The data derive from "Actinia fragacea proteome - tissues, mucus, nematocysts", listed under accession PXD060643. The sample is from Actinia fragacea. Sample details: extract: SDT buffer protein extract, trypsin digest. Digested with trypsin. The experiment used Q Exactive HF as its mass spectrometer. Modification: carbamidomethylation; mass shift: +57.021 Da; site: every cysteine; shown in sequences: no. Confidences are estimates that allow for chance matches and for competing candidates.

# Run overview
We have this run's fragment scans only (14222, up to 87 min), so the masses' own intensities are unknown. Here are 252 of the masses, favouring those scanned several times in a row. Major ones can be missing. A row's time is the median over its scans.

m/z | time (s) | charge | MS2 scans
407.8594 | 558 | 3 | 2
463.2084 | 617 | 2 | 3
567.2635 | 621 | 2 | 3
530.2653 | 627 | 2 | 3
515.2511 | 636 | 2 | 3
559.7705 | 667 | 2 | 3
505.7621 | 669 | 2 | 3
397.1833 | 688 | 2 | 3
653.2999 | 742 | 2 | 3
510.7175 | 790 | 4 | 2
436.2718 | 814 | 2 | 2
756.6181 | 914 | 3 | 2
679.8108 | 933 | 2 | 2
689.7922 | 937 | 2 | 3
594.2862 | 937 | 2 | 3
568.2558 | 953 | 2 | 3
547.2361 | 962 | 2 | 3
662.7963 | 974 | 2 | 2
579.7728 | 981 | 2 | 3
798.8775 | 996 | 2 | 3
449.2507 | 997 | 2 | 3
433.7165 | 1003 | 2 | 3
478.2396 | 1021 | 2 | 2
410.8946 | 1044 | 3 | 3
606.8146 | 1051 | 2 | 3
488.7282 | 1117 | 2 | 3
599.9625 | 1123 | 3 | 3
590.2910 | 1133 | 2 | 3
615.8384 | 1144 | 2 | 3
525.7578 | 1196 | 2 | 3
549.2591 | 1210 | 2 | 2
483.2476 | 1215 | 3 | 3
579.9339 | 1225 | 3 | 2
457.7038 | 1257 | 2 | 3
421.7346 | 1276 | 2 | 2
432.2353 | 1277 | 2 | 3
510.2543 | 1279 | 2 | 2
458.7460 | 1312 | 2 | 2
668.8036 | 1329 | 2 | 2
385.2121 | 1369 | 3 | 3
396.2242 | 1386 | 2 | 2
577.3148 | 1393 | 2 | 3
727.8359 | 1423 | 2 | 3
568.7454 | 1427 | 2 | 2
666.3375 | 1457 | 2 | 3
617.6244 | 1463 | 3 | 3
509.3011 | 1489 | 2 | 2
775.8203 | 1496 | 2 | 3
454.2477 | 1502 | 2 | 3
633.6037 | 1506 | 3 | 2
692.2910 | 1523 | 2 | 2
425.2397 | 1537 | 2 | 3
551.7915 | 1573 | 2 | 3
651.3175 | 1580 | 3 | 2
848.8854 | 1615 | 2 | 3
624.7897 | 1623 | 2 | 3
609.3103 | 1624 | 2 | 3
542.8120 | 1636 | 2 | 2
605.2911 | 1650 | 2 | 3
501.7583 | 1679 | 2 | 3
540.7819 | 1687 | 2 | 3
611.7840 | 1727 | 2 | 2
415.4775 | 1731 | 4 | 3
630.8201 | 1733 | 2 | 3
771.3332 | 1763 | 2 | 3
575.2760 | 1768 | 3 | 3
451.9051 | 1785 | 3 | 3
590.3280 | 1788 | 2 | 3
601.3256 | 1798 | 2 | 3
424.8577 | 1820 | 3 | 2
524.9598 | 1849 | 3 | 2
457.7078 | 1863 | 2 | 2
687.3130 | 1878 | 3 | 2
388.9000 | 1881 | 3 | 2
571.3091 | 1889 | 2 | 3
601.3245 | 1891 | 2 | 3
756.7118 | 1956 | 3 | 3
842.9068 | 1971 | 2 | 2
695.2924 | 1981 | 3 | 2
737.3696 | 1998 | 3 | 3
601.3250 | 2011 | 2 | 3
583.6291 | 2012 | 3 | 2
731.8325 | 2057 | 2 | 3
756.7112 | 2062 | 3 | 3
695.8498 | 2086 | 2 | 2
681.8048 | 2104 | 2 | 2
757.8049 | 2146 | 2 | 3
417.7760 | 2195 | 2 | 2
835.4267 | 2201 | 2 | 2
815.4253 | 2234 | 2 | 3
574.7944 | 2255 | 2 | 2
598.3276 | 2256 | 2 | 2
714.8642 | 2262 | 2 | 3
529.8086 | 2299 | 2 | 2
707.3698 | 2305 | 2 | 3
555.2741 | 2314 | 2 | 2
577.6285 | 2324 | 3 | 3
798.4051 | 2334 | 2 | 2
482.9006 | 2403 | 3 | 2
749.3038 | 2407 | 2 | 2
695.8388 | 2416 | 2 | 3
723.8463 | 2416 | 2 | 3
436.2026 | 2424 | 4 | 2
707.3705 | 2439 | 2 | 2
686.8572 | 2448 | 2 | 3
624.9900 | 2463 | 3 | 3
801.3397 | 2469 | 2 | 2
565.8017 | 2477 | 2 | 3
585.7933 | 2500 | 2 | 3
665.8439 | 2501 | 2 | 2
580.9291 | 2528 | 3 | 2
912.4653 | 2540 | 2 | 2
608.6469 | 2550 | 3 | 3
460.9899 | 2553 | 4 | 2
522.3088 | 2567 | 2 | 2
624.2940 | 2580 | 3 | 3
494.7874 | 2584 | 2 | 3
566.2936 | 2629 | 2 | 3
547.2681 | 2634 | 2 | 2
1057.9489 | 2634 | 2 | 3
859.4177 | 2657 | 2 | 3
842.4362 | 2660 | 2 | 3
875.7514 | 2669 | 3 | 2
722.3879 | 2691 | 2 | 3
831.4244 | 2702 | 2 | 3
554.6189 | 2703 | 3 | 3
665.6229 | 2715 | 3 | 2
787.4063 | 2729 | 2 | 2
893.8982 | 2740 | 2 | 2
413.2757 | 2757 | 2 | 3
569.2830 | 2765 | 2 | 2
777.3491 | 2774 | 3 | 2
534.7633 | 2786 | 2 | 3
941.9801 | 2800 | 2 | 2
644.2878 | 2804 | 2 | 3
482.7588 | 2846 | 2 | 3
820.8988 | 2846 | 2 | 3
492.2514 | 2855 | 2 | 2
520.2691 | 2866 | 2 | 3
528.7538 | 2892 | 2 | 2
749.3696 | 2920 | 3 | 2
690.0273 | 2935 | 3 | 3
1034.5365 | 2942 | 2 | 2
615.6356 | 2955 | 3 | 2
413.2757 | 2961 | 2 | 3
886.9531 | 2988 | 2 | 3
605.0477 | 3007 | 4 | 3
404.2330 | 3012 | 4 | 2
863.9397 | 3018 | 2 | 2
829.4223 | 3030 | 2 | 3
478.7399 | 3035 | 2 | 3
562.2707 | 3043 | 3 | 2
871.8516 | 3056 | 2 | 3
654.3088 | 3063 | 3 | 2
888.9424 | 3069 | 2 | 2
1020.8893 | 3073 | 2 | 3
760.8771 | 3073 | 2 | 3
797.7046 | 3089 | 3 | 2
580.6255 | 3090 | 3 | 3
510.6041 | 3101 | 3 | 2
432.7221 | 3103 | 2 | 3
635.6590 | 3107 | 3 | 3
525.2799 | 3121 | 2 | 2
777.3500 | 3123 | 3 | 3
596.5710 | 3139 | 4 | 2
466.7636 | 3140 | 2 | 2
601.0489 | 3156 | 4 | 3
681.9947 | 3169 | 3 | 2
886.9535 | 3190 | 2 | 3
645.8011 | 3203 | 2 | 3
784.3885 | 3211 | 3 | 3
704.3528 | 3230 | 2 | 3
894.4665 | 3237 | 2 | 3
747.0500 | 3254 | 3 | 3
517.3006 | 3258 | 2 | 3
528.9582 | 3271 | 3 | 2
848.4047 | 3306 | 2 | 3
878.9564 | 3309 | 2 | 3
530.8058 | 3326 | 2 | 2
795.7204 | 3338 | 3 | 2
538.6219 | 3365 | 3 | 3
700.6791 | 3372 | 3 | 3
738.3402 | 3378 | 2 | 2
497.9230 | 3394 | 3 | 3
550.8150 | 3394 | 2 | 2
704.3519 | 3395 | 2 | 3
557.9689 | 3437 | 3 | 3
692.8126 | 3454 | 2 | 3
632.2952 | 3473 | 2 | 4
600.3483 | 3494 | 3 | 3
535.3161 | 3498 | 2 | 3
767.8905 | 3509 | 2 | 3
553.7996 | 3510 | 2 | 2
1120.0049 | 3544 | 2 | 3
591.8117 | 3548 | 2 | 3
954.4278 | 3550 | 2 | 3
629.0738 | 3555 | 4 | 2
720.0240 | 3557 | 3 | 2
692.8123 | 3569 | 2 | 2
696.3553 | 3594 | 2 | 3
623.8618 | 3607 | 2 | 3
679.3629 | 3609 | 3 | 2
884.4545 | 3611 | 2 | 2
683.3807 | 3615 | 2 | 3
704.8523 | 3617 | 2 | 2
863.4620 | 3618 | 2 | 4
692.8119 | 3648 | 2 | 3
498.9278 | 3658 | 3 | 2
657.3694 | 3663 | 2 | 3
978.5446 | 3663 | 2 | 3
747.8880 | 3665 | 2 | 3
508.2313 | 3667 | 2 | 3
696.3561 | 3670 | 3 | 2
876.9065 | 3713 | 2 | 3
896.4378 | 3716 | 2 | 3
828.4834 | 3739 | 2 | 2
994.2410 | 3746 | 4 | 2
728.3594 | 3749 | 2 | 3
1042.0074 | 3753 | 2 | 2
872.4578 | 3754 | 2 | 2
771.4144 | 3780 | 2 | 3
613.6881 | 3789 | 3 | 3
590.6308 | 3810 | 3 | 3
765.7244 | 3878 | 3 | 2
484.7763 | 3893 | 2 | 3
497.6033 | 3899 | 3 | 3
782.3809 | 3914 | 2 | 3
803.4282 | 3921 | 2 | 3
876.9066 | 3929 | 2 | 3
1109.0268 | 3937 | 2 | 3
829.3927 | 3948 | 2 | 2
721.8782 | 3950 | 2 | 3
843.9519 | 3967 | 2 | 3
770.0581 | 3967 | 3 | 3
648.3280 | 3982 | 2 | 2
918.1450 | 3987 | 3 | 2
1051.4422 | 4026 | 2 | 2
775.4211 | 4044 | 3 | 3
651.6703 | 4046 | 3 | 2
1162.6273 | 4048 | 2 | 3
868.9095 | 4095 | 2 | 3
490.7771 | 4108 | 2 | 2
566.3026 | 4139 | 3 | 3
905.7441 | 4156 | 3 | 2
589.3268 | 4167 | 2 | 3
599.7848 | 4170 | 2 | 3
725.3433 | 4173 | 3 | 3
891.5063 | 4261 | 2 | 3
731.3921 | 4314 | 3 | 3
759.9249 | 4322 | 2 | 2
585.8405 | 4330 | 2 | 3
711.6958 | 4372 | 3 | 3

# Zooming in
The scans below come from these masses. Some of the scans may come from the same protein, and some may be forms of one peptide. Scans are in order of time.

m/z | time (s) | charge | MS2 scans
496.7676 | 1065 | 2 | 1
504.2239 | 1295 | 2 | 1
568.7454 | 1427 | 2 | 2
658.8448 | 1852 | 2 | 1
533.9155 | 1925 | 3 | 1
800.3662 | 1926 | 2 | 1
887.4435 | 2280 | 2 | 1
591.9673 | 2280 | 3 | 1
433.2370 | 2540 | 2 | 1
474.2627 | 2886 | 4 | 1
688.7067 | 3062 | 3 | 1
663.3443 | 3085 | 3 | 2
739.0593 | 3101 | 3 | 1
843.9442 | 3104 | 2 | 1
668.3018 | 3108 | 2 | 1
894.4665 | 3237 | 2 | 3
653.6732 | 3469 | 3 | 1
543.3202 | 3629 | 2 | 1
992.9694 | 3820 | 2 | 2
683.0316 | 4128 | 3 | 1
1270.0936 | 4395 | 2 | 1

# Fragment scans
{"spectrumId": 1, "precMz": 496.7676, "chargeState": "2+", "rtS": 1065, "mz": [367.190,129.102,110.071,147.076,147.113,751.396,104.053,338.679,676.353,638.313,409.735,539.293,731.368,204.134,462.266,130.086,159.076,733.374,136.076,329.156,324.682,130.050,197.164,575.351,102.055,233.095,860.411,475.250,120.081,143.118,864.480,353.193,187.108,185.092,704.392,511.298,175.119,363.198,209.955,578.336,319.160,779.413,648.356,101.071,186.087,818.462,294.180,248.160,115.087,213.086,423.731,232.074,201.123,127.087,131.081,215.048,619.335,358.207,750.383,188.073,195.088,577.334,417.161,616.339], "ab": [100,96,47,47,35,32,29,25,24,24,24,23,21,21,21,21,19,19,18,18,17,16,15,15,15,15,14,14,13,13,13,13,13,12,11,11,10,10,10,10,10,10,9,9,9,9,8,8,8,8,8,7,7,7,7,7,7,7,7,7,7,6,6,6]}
Peaks accounted for: 101.07: immonium Q, 110.07: immonium H, 130.05: y1-NH3, 147.08: y1, 329.16: b3, 338.68: b6++, 367.19: b7++, 423.73: b8++, 511.30: a5, 539.29: b5, 648.36: a6, 676.35: b6, 733.37: b7
Peptide matches:
  GRDPLHGIQ: 0.99

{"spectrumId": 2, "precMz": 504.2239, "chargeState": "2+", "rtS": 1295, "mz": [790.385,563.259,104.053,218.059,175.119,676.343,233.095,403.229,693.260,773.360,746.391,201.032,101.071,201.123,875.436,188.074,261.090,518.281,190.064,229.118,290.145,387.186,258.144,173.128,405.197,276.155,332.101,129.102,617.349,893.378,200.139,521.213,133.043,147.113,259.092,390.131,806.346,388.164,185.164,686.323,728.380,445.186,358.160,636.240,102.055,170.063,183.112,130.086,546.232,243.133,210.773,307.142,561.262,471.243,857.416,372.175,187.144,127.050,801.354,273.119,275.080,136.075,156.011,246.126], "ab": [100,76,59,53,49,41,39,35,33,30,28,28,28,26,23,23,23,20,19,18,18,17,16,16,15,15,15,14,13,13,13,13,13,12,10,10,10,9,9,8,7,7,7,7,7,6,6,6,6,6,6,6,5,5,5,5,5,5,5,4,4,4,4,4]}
Peaks accounted for: 133.04: immonium C(cam), 175.12: y1, 190.06: a2, 201.12: internal-ID-CO, 218.06: b2, 229.12: internal-ID, 273.12: y2-NH3, 275.08: internal-CN, 290.15: y2, 332.10: b3, 387.19: y6-NH3++, 388.16: internal-CNL, 403.23: y3, 445.19: b4, 546.23: y4-NH3, 563.26: y4, 676.34: y5, 773.36: y6-NH3, 790.39: y6
Peptide matches:
  GCNLCIDR: 0.99
Another precursor seems to contribute: MEEVIEEK, 2+, precursor 503.74. Ions: 147.11: y1, 261.09: b2, 276.16: y2, 390.13: b3, 405.20: y3, 518.28: y4, 617.35: y5, 746.39: y6, 875.44: y7

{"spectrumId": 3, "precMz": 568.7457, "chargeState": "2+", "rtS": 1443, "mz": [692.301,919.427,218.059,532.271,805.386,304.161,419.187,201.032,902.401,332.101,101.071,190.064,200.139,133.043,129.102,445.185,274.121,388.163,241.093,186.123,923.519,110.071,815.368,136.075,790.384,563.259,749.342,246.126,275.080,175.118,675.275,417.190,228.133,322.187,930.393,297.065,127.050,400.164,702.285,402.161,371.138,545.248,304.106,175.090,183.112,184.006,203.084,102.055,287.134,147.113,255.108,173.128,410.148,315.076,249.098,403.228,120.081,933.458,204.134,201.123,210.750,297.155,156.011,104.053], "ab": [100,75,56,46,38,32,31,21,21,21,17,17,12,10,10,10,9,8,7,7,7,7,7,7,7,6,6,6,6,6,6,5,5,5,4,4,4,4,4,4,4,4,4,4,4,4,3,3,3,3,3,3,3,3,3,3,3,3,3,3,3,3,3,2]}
Relative to scan 2, this peptide measures about 129.04 Da heavier. The peaks in common include scan 2's b2, b3 and b4. Shifted by that mass: that scan's y1 to 304.16 (y2 here), y2 to 419.19 (y3 here), y3 to 532.27 (y4 here), y4 to 692.30 (y5 here), y5 to 805.39 (y6 here).
Peaks accounted for: 102.06: immonium E, 133.04: immonium C(cam), 190.06: a2, 200.14: internal-NL-CO, 218.06: b2, 228.13: internal-NL, 246.13: internal-LC-CO, 274.12: internal-LC, 275.08: internal-CN, 287.13: y2-NH3, 304.11: a3, 304.16: y2, 315.08: b3-NH3, 332.10: b3, 388.16: internal-CNL, 402.16: y3-NH3, 417.19: a4, 419.19: y3, 445.19: b4, 532.27: y4, 545.25: internal-CIDR, 675.28: y5-NH3, 692.30: y5, 805.39: y6, 902.40: y7-NH3, 919.43: y7
Peptide matches:
  GCNLCIDRE: 0.99

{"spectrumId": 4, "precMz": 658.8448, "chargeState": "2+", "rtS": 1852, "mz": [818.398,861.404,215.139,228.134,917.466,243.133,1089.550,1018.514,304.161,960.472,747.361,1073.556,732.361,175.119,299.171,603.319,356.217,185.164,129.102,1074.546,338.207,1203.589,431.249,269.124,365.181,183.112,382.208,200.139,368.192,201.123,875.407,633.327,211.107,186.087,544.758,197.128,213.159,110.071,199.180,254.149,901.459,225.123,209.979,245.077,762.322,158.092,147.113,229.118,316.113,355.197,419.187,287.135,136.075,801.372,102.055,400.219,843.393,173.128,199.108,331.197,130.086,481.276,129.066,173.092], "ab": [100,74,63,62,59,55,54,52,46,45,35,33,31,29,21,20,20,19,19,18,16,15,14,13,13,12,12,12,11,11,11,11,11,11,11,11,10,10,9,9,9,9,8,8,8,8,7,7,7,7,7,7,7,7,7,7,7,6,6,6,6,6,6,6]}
Peaks accounted for: 102.06: immonium E, 158.09: y1-NH3, 173.09: internal-AT, 173.13: internal-TV-CO, 175.12: y1, 183.11: internal-TV-H2O, 186.09: internal-NA, 197.13: internal-TI-H2O, 200.14: a2, 201.12: internal-TV, 211.11: b2-NH3, 215.14: internal-TI, 228.13: b2, 229.12: internal-ID, 245.08: internal-DE, 287.14: y2-NH3, 299.17: b3, 304.16: y2, 365.18: y6-H2O++, 382.21: b4-H2O, 400.22: b4, 419.19: y3, 481.28: b5-H2O, 747.36: y6, 801.37: y7-NH3, 818.40: y7, 917.47: y8, 1018.51: y9, 1089.55: y10, 1203.59: y11
Peptide matches:
  INATVANTIDER: 0.99

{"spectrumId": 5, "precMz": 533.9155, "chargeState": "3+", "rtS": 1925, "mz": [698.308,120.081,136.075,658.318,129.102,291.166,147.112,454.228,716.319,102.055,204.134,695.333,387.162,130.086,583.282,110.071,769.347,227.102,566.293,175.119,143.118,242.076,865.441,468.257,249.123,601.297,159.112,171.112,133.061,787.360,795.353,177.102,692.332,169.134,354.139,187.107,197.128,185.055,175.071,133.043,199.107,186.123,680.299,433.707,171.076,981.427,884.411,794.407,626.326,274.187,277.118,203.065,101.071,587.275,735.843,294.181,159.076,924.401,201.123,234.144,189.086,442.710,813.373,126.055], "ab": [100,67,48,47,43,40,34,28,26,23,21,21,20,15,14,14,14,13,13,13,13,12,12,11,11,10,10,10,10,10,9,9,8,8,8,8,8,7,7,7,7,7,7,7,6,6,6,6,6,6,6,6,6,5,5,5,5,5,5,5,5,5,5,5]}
Peaks accounted for: 102.06: a1, 120.08: immonium F, 129.10: y1-H2O, 130.09: y1-NH3, 136.08: immonium Y, 147.11: y1, 186.12: y2-H2O, 187.11: y2-NH3, 189.09: a2, 199.11: internal-PE-CO, 201.12: internal-SI, 204.13: y2, 227.10: internal-PE, 291.17: y3, 387.16: internal-RDD, 433.71: y8-H2O++, 442.71: y8++, 454.23: y4, 468.26: b4-H2O, 583.28: b5-H2O, 601.30: b5, 658.32: y6, 692.33: y12++, 698.31: b6-H2O, 716.32: b6, 735.84: y13++, 769.35: y7-H2O, 787.36: y7, 813.37: b7, 884.41: y8, 924.40: b8-H2O, 981.43: b9-H2O
Peptide matches:
  ESIRDDPEGFYSGK: 0.99

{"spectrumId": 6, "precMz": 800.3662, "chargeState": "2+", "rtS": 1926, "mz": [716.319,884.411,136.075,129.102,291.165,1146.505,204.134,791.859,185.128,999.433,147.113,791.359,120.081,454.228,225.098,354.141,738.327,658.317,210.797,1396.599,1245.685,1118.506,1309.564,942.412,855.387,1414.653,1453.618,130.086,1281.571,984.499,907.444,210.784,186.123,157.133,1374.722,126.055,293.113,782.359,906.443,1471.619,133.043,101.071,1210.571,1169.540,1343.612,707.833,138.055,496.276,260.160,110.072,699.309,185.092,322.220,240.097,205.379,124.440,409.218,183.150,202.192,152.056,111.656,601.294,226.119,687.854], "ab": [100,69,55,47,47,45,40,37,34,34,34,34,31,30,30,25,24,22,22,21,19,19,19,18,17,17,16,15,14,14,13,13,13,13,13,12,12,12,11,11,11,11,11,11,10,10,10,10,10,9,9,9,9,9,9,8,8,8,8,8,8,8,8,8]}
The same neutral mass as scan 5, at another charge and at about the same time. Shared peaks include scan 5's b5, b6, y1, y2, y3, y4, y6 and y8.
Peaks accounted for: 120.08: immonium F, 129.10: y1-H2O, 130.09: y1-NH3, 136.08: immonium Y, 147.11: y1, 186.12: y2-H2O, 204.13: y2, 291.17: y3, 454.23: y4, 601.29: b5, 658.32: y6, 716.32: b6, 791.36: precursor-H2O++, 791.86: precursor-NH3++, 884.41: y8, 942.41: b8, 999.43: b9, 1118.51: a10, 1146.51: b10, 1281.57: a11, 1309.56: b11, 1396.60: b12, 1453.62: b13
Peptide matches:
  ESIRDDPEGFYSGK: 0.99

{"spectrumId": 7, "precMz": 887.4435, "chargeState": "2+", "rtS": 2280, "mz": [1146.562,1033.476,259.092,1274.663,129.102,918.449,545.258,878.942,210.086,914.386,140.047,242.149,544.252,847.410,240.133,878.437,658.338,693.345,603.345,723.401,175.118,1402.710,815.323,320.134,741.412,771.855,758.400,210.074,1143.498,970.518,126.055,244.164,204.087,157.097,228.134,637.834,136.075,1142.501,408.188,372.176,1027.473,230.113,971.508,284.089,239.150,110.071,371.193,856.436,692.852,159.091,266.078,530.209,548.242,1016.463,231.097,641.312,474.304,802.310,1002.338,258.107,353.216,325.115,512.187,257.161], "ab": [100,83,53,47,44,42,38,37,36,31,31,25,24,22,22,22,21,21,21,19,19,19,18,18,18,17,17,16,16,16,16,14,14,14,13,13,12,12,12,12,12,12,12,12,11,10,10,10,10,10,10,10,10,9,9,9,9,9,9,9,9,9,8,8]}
Peaks accounted for: 175.12: y1, 231.10: a2, 242.15: internal-IQ, 257.16: y2-NH3, 259.09: b2, 371.19: internal-EIQ, 372.18: b3, 474.30: y4, 603.35: y5, 637.83: y11++, 692.85: y12-H2O++, 693.35: y12-NH3++, 723.40: b6-H2O, 741.41: b6, 758.40: y13++, 847.41: y7, 856.44: b7, 878.44: precursor-H2O++, 878.94: precursor-NH3++, 918.45: y8, 1033.48: y9, 1146.56: y10, 1274.66: y11, 1402.71: y12
Peptide matches:
  EEIQKLDAEDESLVR: 0.99

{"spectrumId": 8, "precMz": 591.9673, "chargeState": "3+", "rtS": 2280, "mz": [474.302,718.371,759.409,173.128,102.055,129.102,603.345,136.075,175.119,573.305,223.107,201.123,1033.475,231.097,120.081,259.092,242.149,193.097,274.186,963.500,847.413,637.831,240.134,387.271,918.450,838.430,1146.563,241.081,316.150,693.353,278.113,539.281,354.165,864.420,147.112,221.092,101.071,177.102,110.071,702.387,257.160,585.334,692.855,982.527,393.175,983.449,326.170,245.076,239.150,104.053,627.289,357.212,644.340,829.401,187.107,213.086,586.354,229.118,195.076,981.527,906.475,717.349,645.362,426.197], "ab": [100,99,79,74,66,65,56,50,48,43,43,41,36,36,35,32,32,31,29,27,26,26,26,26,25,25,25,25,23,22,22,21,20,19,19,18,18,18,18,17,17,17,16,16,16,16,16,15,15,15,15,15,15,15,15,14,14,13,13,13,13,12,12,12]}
The same neutral mass as scan 7, at another charge and at about the same time. Shared peaks include scan 7's y1, y4, y5, y7, y8, y9, y10 and y11++.
Peaks accounted for: 101.07: immonium Q, 102.06: a1, 173.13: internal-SL-CO, 175.12: y1, 201.12: internal-SL, 229.12: internal-LD, 231.10: a2, 241.08: b2-H2O, 242.15: internal-IQ, 245.08: internal-ED, 257.16: y2-NH3, 259.09: b2, 274.19: y2, 354.17: b3-H2O, 357.21: internal-KLD, 387.27: y3, 474.30: y4, 585.33: y5-H2O, 603.35: y5, 637.83: y11++, 692.86: y12-H2O++, 693.35: y12-NH3++, 718.37: y6, 829.40: y7-H2O, 838.43: b7-H2O, 847.41: y7, 918.45: y8, 1033.48: y9, 1146.56: y10
Peptide matches:
  EEIQKLDAEDESLVR: 0.99

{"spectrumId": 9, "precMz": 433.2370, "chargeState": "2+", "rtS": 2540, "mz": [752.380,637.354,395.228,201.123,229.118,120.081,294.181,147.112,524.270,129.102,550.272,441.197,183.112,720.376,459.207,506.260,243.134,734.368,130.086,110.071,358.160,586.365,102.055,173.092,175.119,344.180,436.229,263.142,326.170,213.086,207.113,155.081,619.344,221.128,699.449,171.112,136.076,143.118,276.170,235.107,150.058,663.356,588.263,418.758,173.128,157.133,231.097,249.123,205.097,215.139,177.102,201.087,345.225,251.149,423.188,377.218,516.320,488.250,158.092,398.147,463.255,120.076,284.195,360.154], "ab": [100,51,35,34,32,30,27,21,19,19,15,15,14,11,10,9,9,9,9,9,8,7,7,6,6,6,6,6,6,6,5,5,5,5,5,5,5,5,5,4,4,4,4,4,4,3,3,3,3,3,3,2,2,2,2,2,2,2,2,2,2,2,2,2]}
Peaks accounted for: 102.06: immonium E, 120.08: immonium F, 129.10: y1-H2O, 130.09: y1-NH3, 147.11: y1, 201.12: a2, 213.09: internal-ET-H2O, 215.14: internal-LE-CO, 221.13: internal-TF-CO, 229.12: b2, 231.10: internal-ET, 243.13: internal-LE, 249.12: internal-TF, 276.17: y2-H2O, 294.18: y2, 326.17: internal-LET-H2O, 344.18: internal-LET, 358.16: internal-DLE, 377.22: y3-H2O, 395.23: y3, 459.21: internal-DLET, 506.26: y4-H2O, 524.27: y4, 619.34: y5-H2O, 637.35: y5, 734.37: y6-H2O, 752.38: y6
Peptide matches:
  IDLETFK: 0.99
Another precursor seems to contribute: FGINGFGR, 2+, precursor 434.23. Ions: 175.12: y1, 205.10: b2, 436.23: y4, 550.27: y5, 663.36: y6, 720.38: y7

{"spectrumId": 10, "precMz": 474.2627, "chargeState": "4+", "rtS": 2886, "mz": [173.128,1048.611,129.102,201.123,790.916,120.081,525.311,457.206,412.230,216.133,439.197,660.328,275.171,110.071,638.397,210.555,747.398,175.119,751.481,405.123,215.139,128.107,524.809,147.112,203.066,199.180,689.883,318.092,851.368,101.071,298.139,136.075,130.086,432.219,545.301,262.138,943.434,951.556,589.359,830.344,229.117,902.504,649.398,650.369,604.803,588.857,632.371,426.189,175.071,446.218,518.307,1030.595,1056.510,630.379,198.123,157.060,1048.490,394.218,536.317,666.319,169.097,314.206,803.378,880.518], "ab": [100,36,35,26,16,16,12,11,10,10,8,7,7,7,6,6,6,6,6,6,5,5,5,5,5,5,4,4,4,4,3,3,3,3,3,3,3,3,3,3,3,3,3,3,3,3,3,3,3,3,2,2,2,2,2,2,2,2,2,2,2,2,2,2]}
Peaks accounted for: 110.07: immonium H, 129.10: y1-H2O, 130.09: y1-NH3, 147.11: y1, 169.10: internal-PA, 173.13: a2, 175.07: internal-SD-CO, 198.12: internal-SK-H2O, 201.12: b2, 203.07: internal-SD, 216.13: internal-SK, 275.17: y3, 298.14: internal-PAE, 314.21: b3, 318.09: internal-SDD, 394.22: y4-H2O, 405.12: internal-SDDS, 412.23: y4, 524.81: y10++, 525.31: y5, 588.86: y11++, 589.36: y11++ 13C, 632.37: y12++, 638.40: y6, 689.88: y13++, 747.40: y14++, 751.48: y7, 790.92: y15++, 880.52: y8, 951.56: y9, 1030.60: y10-H2O, 1048.61: y10
Peptide matches:
  SIISDDSKPAELLLHGAK: 0.99

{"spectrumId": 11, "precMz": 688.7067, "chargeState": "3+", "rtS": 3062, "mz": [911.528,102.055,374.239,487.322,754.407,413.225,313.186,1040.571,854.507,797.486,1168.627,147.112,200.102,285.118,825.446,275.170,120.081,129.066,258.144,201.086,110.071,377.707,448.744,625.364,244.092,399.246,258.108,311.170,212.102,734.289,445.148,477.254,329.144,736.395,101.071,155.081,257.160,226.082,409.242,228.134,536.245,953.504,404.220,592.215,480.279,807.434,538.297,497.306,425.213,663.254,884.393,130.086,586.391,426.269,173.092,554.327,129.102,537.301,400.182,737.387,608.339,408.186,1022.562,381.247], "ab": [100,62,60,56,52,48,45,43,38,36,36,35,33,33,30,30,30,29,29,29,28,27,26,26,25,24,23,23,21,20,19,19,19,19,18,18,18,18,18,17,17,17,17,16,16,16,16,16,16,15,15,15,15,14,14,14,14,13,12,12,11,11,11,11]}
Peaks accounted for: 101.07: a1, 102.06: immonium E, 129.07: internal-AG, 129.10: y1-H2O, 130.09: y1-NH3, 147.11: y1, 155.08: internal-GP, 173.09: internal-AE-CO, 200.10: b2, 201.09: internal-AE, 212.10: internal-PN, 226.08: internal-EGG-H2O, 228.13: internal-VQ, 244.09: internal-EGG, 257.16: y2-H2O, 258.11: internal-GAE, 258.14: y2-NH3, 275.17: y2, 311.17: internal-PNV, 313.19: b3, 329.14: internal-AGAE, 374.24: y3, 399.25: y7++, 409.24: b4-NH3, 426.27: b4, 480.28: b5-NH3, 487.32: y4, 497.31: b5, 537.30: b6-NH3, 554.33: b6, 586.39: y5, 608.34: b7-NH3, 625.36: b7, 736.40: b8-H2O, 737.39: b8-NH3, 754.41: b8, 797.49: y7, 807.43: b9-H2O, 825.45: b9, 854.51: y8, 911.53: y9, 953.50: b11, 1022.56: y10-H2O, 1040.57: y10, 1168.63: y12
Peptide matches:
  QALLAGAEAAGAEGGPNVIVQK: 0.99

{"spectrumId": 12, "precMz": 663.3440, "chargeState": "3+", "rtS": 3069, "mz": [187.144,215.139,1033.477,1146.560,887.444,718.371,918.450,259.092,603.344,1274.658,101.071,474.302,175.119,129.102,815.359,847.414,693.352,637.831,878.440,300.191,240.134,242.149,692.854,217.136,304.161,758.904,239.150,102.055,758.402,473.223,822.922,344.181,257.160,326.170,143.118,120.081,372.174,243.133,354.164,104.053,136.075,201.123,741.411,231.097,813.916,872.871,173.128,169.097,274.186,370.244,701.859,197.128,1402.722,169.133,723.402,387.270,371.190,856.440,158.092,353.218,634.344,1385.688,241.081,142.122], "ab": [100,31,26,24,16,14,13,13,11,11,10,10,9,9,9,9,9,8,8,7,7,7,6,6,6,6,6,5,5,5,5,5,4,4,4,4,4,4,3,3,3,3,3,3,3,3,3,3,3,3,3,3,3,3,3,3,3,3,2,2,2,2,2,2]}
Compared with scan 8, the neutral mass is about 214.13 Da heavier. Recurring here: that scan's y4, y5, y6, y7, y8, y9, y10 and y11++. Shifted by that mass: scan 8's b2 to 473.22 (b4 here).
Peaks accounted for: 101.07: immonium Q, 102.06: immonium E, 158.09: y1-NH3, 173.13: internal-SL-CO, 175.12: y1, 187.14: a2, 197.13: b2-H2O, 201.12: internal-SL, 215.14: b2, 231.10: internal-EE-CO, 241.08: internal-EE-H2O, 242.15: internal-IQ, 243.13: internal-LE, 257.16: y2-NH3, 259.09: internal-EE, 274.19: y2, 300.19: internal-SLV, 326.17: b3-H2O, 344.18: b3, 354.16: internal-LEE-H2O, 370.24: y3-NH3, 371.19: internal-EIQ, 372.17: internal-LEE, 387.27: y3, 473.22: b4, 474.30: y4, 603.34: y5, 637.83: y11++, 692.85: y12-H2O++, 693.35: y12-H2O++ 13C, 701.86: y12++, 718.37: y6, 758.40: y13++, 758.90: y13++ 13C, 813.92: y14-H2O++, 822.92: y14++, 847.41: y7, 878.44: y15-H2O++, 887.44: y15++, 918.45: y8, 1033.48: y9, 1146.56: y10, 1274.66: y11, 1385.69: b12, 1402.72: y12
Peptide matches:
  TLEEIQKLDAEDESLVR: 0.99

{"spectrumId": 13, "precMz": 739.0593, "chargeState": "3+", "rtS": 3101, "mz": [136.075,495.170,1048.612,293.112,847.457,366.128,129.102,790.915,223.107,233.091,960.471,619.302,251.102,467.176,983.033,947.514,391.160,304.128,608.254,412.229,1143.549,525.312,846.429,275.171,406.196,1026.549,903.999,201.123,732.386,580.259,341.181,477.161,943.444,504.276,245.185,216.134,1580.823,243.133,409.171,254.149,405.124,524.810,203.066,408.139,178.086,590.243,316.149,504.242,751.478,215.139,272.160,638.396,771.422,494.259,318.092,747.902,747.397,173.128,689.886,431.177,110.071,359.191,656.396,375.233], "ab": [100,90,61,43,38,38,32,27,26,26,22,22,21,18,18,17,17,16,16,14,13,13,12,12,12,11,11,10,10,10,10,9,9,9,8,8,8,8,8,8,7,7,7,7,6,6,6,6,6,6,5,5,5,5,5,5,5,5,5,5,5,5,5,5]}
Compared with scan 10, this peptide measures about 321.13 Da heavier. Shared peaks include that scan's y5, y6, y7, y10, y10++, y13++, y14++ and y15++.
Peaks accounted for: 110.07: immonium H, 129.10: y1-H2O, 136.08: immonium Y, 201.12: y2-NH3, 203.07: internal-SD, 215.14: internal-EL-CO, 216.13: internal-SK, 223.11: a2, 233.09: b2-H2O, 243.13: internal-EL, 251.10: b2, 254.15: internal-ASI-H2O, 272.16: internal-ASI, 275.17: y3, 304.13: b3-H2O, 316.15: internal-ISD, 318.09: internal-SDD, 359.19: internal-SASI, 391.16: b4-H2O, 405.12: internal-SDDS, 409.17: b4, 412.23: y4, 431.18: internal-ISDD, 504.24: b5-H2O, 524.81: y10++, 525.31: y5, 638.40: y6, 689.89: y13++, 747.40: y14++, 747.90: y14++ 13C, 751.48: y7, 790.92: y15++, 847.46: y16++, 904.00: y17++, 947.51: y18++, 983.03: y19++, 1026.55: y20++, 1048.61: y10, 1580.82: y15
Peptide matches:
  YSASIISDDSKPAELLLHGAK: 0.99
Another precursor seems to contribute: VKSEVLDEQDINNLDESLR, 3+, precursor 739.37. Ions: 375.23: y3, 504.28: y4, 619.30: y5, 656.40: b6, 732.39: y6, 771.42: b7, 846.43: y7, 960.47: y8, 1143.55: b10

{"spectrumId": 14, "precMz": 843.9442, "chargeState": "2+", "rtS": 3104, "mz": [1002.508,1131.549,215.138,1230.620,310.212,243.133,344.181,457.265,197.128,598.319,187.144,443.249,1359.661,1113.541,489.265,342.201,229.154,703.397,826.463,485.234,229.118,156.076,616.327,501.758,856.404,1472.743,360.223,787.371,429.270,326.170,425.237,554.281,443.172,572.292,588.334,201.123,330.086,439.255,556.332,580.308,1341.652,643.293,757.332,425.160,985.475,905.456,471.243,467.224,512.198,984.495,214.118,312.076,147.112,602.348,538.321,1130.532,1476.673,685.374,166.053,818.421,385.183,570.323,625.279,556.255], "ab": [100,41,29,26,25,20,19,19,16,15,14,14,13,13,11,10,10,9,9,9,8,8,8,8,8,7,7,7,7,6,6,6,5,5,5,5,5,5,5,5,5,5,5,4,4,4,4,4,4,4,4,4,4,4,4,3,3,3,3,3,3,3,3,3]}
Peaks accounted for: 147.11: y1, 187.14: a2, 197.13: b2-H2O, 201.12: internal-EV-CO, 214.12: internal-NV, 215.14: b2, 229.12: internal-EV, 229.15: y2-NH3, 243.13: internal-LE, 310.21: b3-H2O, 326.17: internal-VEP, 342.20: internal-LEV, 344.18: internal-TLE, 360.22: y3, 429.27: a4, 439.26: b4-H2O, 443.25: internal-TLEV, 457.27: b4, 471.24: internal-LEVE, 489.27: y4, 501.76: y9++, 538.32: b5-H2O, 556.33: b5, 602.35: y5, 643.29: internal-PSDTIE, 685.37: b6, 703.40: y6, 818.42: y7, 905.46: y8, 985.48: y9-NH3, 1002.51: y9, 1113.54: y10-H2O, 1131.55: y10, 1230.62: y11, 1341.65: y12-H2O, 1359.66: y12, 1472.74: y13
Peptide matches:
  ITLEVEPSDTIENVK: 0.99

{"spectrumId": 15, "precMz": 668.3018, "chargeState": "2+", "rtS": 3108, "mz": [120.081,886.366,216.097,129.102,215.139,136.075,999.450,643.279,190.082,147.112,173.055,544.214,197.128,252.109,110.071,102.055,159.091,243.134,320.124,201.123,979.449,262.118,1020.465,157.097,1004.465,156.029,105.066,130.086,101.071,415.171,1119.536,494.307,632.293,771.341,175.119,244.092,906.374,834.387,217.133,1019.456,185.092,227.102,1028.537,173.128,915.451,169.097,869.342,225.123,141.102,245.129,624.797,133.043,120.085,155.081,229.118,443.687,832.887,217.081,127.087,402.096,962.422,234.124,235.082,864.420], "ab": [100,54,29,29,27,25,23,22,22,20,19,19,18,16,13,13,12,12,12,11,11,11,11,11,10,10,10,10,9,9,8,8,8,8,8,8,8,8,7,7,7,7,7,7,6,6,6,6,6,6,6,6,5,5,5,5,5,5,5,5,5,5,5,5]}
Peaks accounted for: 101.07: immonium Q, 102.06: immonium E, 110.07: immonium H, 120.08: immonium F, 136.08: immonium Y, 173.06: y2-NH3, 190.08: y2, 201.12: internal-EV-CO, 216.10: internal-QD-CO, 229.12: internal-EV, 234.12: internal-FN-CO, 235.08: b2-NH3, 244.09: internal-QD, 252.11: b2, 262.12: internal-FN, 320.12: y3-NH3, 415.17: b3, 443.69: b7++, 544.21: b4, 643.28: b5, 771.34: b6, 869.34: b7-NH3, 886.37: b7, 999.45: b8
Peptide matches:
  NHYEVQDLFNG: 0.99

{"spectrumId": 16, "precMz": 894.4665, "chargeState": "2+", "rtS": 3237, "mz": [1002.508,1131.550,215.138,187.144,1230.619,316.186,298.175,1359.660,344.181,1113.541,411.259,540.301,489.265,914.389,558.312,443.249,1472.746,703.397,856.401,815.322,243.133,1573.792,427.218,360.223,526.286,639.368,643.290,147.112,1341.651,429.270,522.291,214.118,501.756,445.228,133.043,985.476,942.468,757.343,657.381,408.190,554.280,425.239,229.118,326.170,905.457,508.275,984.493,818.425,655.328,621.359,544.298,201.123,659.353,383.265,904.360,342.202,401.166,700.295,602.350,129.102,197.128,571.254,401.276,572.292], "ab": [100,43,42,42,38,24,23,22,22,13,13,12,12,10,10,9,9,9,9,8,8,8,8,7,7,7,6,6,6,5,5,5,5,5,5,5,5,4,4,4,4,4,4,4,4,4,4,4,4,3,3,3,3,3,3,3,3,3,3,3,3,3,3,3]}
Against scan 14, this peptide measures about 101.04 Da heavier. The peaks in common include scan 14's y7, y8, y9, y9++, y10, y11, y12 and y13. Shifted by that mass: that scan's b2 to 316.19 (b3 here), b4 to 558.31 (b5 here), b5 to 657.38 (b6 here).
Peaks accounted for: 129.10: y1-H2O, 147.11: y1, 187.14: a2, 197.13: b2-H2O, 201.12: internal-EV-CO, 214.12: internal-NV, 215.14: b2, 229.12: internal-EV, 243.13: internal-LE, 298.18: b3-H2O, 316.19: b3, 326.17: internal-VEP, 342.20: internal-LEV, 344.18: internal-TLE, 360.22: y3, 401.17: internal-PSDT, 401.28: a4, 411.26: b4-H2O, 429.27: b4, 443.25: internal-TLEV, 489.27: y4, 501.76: y9++, 540.30: b5-H2O, 558.31: b5, 602.35: y5, 639.37: b6-H2O, 643.29: internal-PSDTIE, 657.38: b6, 703.40: y6, 818.43: y7, 905.46: y8, 984.49: y9-H2O, 985.48: y9-NH3, 1002.51: y9, 1113.54: y10-H2O, 1131.55: y10, 1230.62: y11, 1341.65: y12-H2O, 1359.66: y12, 1472.75: y13, 1573.79: y14
Peptide matches:
  TITLEVEPSDTIENVK: 0.99

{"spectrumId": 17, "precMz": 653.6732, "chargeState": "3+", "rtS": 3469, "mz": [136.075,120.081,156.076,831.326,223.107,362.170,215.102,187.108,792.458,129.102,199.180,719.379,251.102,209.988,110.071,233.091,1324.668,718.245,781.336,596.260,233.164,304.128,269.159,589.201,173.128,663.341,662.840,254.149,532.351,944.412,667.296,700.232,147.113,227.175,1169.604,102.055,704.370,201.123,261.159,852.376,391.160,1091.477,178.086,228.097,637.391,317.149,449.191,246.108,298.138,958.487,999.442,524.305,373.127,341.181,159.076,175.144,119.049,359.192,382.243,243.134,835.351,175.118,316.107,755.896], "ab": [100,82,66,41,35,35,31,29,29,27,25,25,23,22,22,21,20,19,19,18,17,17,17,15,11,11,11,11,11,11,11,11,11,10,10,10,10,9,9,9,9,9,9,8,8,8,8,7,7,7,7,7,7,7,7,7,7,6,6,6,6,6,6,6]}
Relative to scan 13, this peptide measures about 256.16 Da lighter. The peaks in common include scan 13's b2. Shifted by that mass: that scan's y4 to 156.08 (y1 here), y5 to 269.16 (y2 here), y6 to 382.24 (y3 here), y10 to 792.46 (y7 here), y15 to 1324.67 (y12 here).
Peaks accounted for: 102.06: immonium E, 110.07: immonium H, 136.08: immonium Y, 156.08: y1, 223.11: a2, 228.10: internal-SAS-H2O, 233.09: b2-H2O, 246.11: internal-SAS, 251.10: b2, 269.16: y2, 298.14: internal-PAE, 304.13: b3-H2O, 359.19: internal-SASI, 382.24: y3, 391.16: b4-H2O, 524.31: internal-PAELL, 637.39: internal-PAELLL, 662.84: y12++, 663.34: y12++ 13C, 719.38: y13++, 792.46: y7, 1324.67: y12
Peptide matches:
  YSASIISDDSKPAELLLH: 0.90

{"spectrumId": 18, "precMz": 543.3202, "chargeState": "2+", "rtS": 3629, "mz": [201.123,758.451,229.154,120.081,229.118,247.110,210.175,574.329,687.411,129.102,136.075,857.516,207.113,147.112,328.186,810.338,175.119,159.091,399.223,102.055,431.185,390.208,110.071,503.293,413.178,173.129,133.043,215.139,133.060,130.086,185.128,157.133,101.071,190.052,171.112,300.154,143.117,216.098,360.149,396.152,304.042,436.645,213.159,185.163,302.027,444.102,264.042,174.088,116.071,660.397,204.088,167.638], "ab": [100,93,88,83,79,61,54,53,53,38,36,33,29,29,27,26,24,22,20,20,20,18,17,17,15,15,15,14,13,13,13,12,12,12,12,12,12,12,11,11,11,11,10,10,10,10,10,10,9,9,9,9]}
Peaks accounted for: 101.07: immonium Q, 175.12: y1, 201.12: a2, 229.12: b2, 328.19: b3, 390.21: y3, 399.22: b4, 503.29: y4, 574.33: y5, 687.41: y6, 758.45: y7, 857.52: y8
Peptide matches:
  DLVALALSQR: 0.99

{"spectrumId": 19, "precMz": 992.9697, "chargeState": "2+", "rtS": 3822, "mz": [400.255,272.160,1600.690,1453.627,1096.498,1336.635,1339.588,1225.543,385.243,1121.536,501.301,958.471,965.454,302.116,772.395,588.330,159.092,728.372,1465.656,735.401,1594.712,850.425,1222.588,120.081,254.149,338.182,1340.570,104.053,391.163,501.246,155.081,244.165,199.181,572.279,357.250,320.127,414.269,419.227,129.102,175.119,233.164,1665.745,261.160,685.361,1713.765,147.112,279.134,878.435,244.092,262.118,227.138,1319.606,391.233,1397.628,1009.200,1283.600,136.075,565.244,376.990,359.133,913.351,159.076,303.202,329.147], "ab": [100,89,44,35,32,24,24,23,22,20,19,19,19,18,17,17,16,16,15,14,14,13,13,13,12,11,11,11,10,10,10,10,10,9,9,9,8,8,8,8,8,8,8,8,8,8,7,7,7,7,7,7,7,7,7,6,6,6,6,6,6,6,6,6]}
Peaks accounted for: 104.05: immonium M, 120.08: immonium F, 129.10: y1-H2O, 147.11: y1, 155.08: internal-PG, 159.08: b2, 233.16: internal-IF-CO, 244.09: internal-NE, 244.17: a3, 254.15: b3-H2O, 261.16: internal-IF, 262.12: internal-FN, 272.16: b3, 303.20: y3, 357.25: a4, 385.24: b4, 400.26: y4, 501.30: y5, 588.33: y6, 735.40: y7, 850.43: y8, 965.45: y9, 1096.50: y10, 1225.54: y11, 1339.59: y12, 1453.63: y13, 1600.69: y14, 1713.77: y15
Peptide matches:
  TGIIFNNEMDDFSTPGVK: 0.99

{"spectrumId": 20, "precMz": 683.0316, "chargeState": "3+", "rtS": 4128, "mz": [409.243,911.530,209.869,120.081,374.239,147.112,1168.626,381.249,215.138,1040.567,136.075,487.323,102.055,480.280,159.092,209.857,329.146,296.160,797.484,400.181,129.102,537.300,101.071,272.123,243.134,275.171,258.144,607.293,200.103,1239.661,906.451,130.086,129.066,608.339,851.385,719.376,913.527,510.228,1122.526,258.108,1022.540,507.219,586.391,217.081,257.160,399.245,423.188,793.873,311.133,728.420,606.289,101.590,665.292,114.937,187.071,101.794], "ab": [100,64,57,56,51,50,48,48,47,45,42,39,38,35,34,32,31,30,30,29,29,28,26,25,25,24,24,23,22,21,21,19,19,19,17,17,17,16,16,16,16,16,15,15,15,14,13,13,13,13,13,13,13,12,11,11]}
Relative to scan 11, the neutral mass is about 17.03 Da lighter. Shared peaks include that scan's y3, y4, y5, y7, y7++, y9, y10 and y12. Moved by the same mass: scan 11's b3 to 296.16, b4 to 409.24, b5 to 480.28, b6 to 537.30, b7 to 608.34.
Peaks accounted for: 101.07: immonium Q, 102.06: immonium E, 129.07: internal-AG, 129.10: y1-H2O, 130.09: y1-NH3, 147.11: y1, 187.07: internal-EG, 200.10: internal-AGA, 257.16: y2-H2O, 258.11: internal-GAE, 258.14: y2-NH3, 272.12: internal-AEA, 275.17: y2, 296.16: b3, 329.15: internal-AGAE, 374.24: y3, 381.25: a4, 399.25: y7++, 409.24: b4, 480.28: b5, 487.32: y4, 537.30: b6, 586.39: y5, 608.34: b7, 719.38: b8-H2O, 797.48: y7, 911.53: y9, 1040.57: y10, 1168.63: y12, 1239.66: y13
Peptide matches:
  [Gln->pyro-Glu]-QALLAGAEAAGAEGGPNVIVQK: 0.99

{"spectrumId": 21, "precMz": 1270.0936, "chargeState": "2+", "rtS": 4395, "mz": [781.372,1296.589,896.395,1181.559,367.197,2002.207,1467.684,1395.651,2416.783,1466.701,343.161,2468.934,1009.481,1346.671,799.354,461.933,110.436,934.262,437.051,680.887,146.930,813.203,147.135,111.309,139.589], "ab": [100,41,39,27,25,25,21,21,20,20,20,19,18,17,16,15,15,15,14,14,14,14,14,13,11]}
Peaks accounted for: 343.16: b3, 367.20: y3, 781.37: y7, 896.40: y8, 1009.48: y9, 1181.56: y11, 1296.59: y12, 1395.65: y13, 1466.70: y14
Peptide matches:
  IDNLSSEWQAVDATIDPTSEGYK: 0.90

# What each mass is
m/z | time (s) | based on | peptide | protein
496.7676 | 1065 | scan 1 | GRDPLHGIQ | Uncharacterized protein LOC116296656 (A0A6P8I6C6)
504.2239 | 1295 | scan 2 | GCNLCIDR | Uncharacterized protein ZK643.6-like (A0A6P8I9R6)
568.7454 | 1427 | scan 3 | GCNLCIDRE | Uncharacterized protein ZK643.6-like (A0A6P8I9R6)
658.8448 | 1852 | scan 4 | INATVANTIDER | Fimbrin (A0A6P8J2J9)
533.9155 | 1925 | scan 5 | ESIRDDPEGFYSGK | Glutathione hydrolase 1 proenzyme-like (A0A6P8H4U7)
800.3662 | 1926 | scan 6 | ESIRDDPEGFYSGK | Glutathione hydrolase 1 proenzyme-like (A0A6P8H4U7)
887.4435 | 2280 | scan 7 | EEIQKLDAEDESLVR | Rho GDP-dissociation inhibitor 3 (A0A6P8HUR1)
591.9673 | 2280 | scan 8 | EEIQKLDAEDESLVR | Rho GDP-dissociation inhibitor 3 (A0A6P8HUR1)
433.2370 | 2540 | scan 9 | IDLETFK | Uncharacterized protein LOC116299945 isoform X1 (A0A6P8I8Y7)
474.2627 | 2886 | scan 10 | SIISDDSKPAELLLHGAK | Uncharacterized protein LOC116296656 (A0A6P8I6C6)
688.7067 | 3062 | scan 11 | QALLAGAEAAGAEGGPNVIVQK | Rho GDP-dissociation inhibitor 3 (A0A6P8HUR1)
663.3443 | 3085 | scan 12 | TLEEIQKLDAEDESLVR | Rho GDP-dissociation inhibitor 3 (A0A6P8HUR1)
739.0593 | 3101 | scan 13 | YSASIISDDSKPAELLLHGAK | Uncharacterized protein LOC116296656 (A0A6P8I6C6)
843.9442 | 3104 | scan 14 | ITLEVEPSDTIENVK | Ubiquitin-ribosomal protein eS31 fusion protein (A0A6P8IJS6)
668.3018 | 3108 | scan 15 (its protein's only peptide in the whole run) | NHYEVQDLFNG | Heat shock factor protein-like isoform X1 (A0A6P8IV04) (rests on one peptide)
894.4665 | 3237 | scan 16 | TITLEVEPSDTIENVK | Ubiquitin-ribosomal protein eS31 fusion protein (A0A6P8IJS6)
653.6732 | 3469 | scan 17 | YSASIISDDSKPAELLLH | Uncharacterized protein LOC116296656 (A0A6P8I6C6)
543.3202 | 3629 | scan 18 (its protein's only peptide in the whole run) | DLVALALSQR | Uncharacterized protein LOC116295812 isoform X1 (A0A6P8HT93) (rests on one peptide)
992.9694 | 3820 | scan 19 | TGIIFNNEMDDFSTPGVK | Glutathione hydrolase 1 proenzyme-like (A0A6P8H4U7)
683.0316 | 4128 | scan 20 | [Gln->pyro-Glu]-QALLAGAEAAGAEGGPNVIVQK | Rho GDP-dissociation inhibitor 3 (A0A6P8HUR1)
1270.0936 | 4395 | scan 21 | IDNLSSEWQAVDATIDPTSEGYK | Uncharacterized protein LOC116296656 (A0A6P8I6C6)

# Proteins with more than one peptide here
- Scans 1, 10, 13, 17 and 21: 5 peptides of Uncharacterized protein LOC116296656 (LOC116296656, A0A6P8I6C6, Actinia tenebrosa). These scans cover residues 20-42 and 61-90 of its 115 residues.
- Scans 2 and 3: 2 peptides of Uncharacterized protein ZK643.6-like (LOC116300132, A0A6P8I9R6, Actinia tenebrosa). These scans cover residues 150-158 of its 158 residues.
- Scans 5, 6 and 19: 2 peptides of Glutathione hydrolase 1 proenzyme-like (LOC116287880, A0A6P8H4U7, Actinia tenebrosa). These scans cover residues 263-276 and 456-473 of its 613 residues.
- Scans 7, 8, 11, 12 and 20: 3 peptides of Rho GDP-dissociation inhibitor 3 (LOC116295375, A0A6P8HUR1, Actinia tenebrosa). These scans cover residues 30-46 and 49-70 of its 198 residues.
- Scans 14 and 16: 2 peptides of Ubiquitin-ribosomal protein eS31 fusion protein (LOC116302103, A0A6P8IJS6, Actinia tenebrosa). These scans cover residues 12-27 of its 157 residues.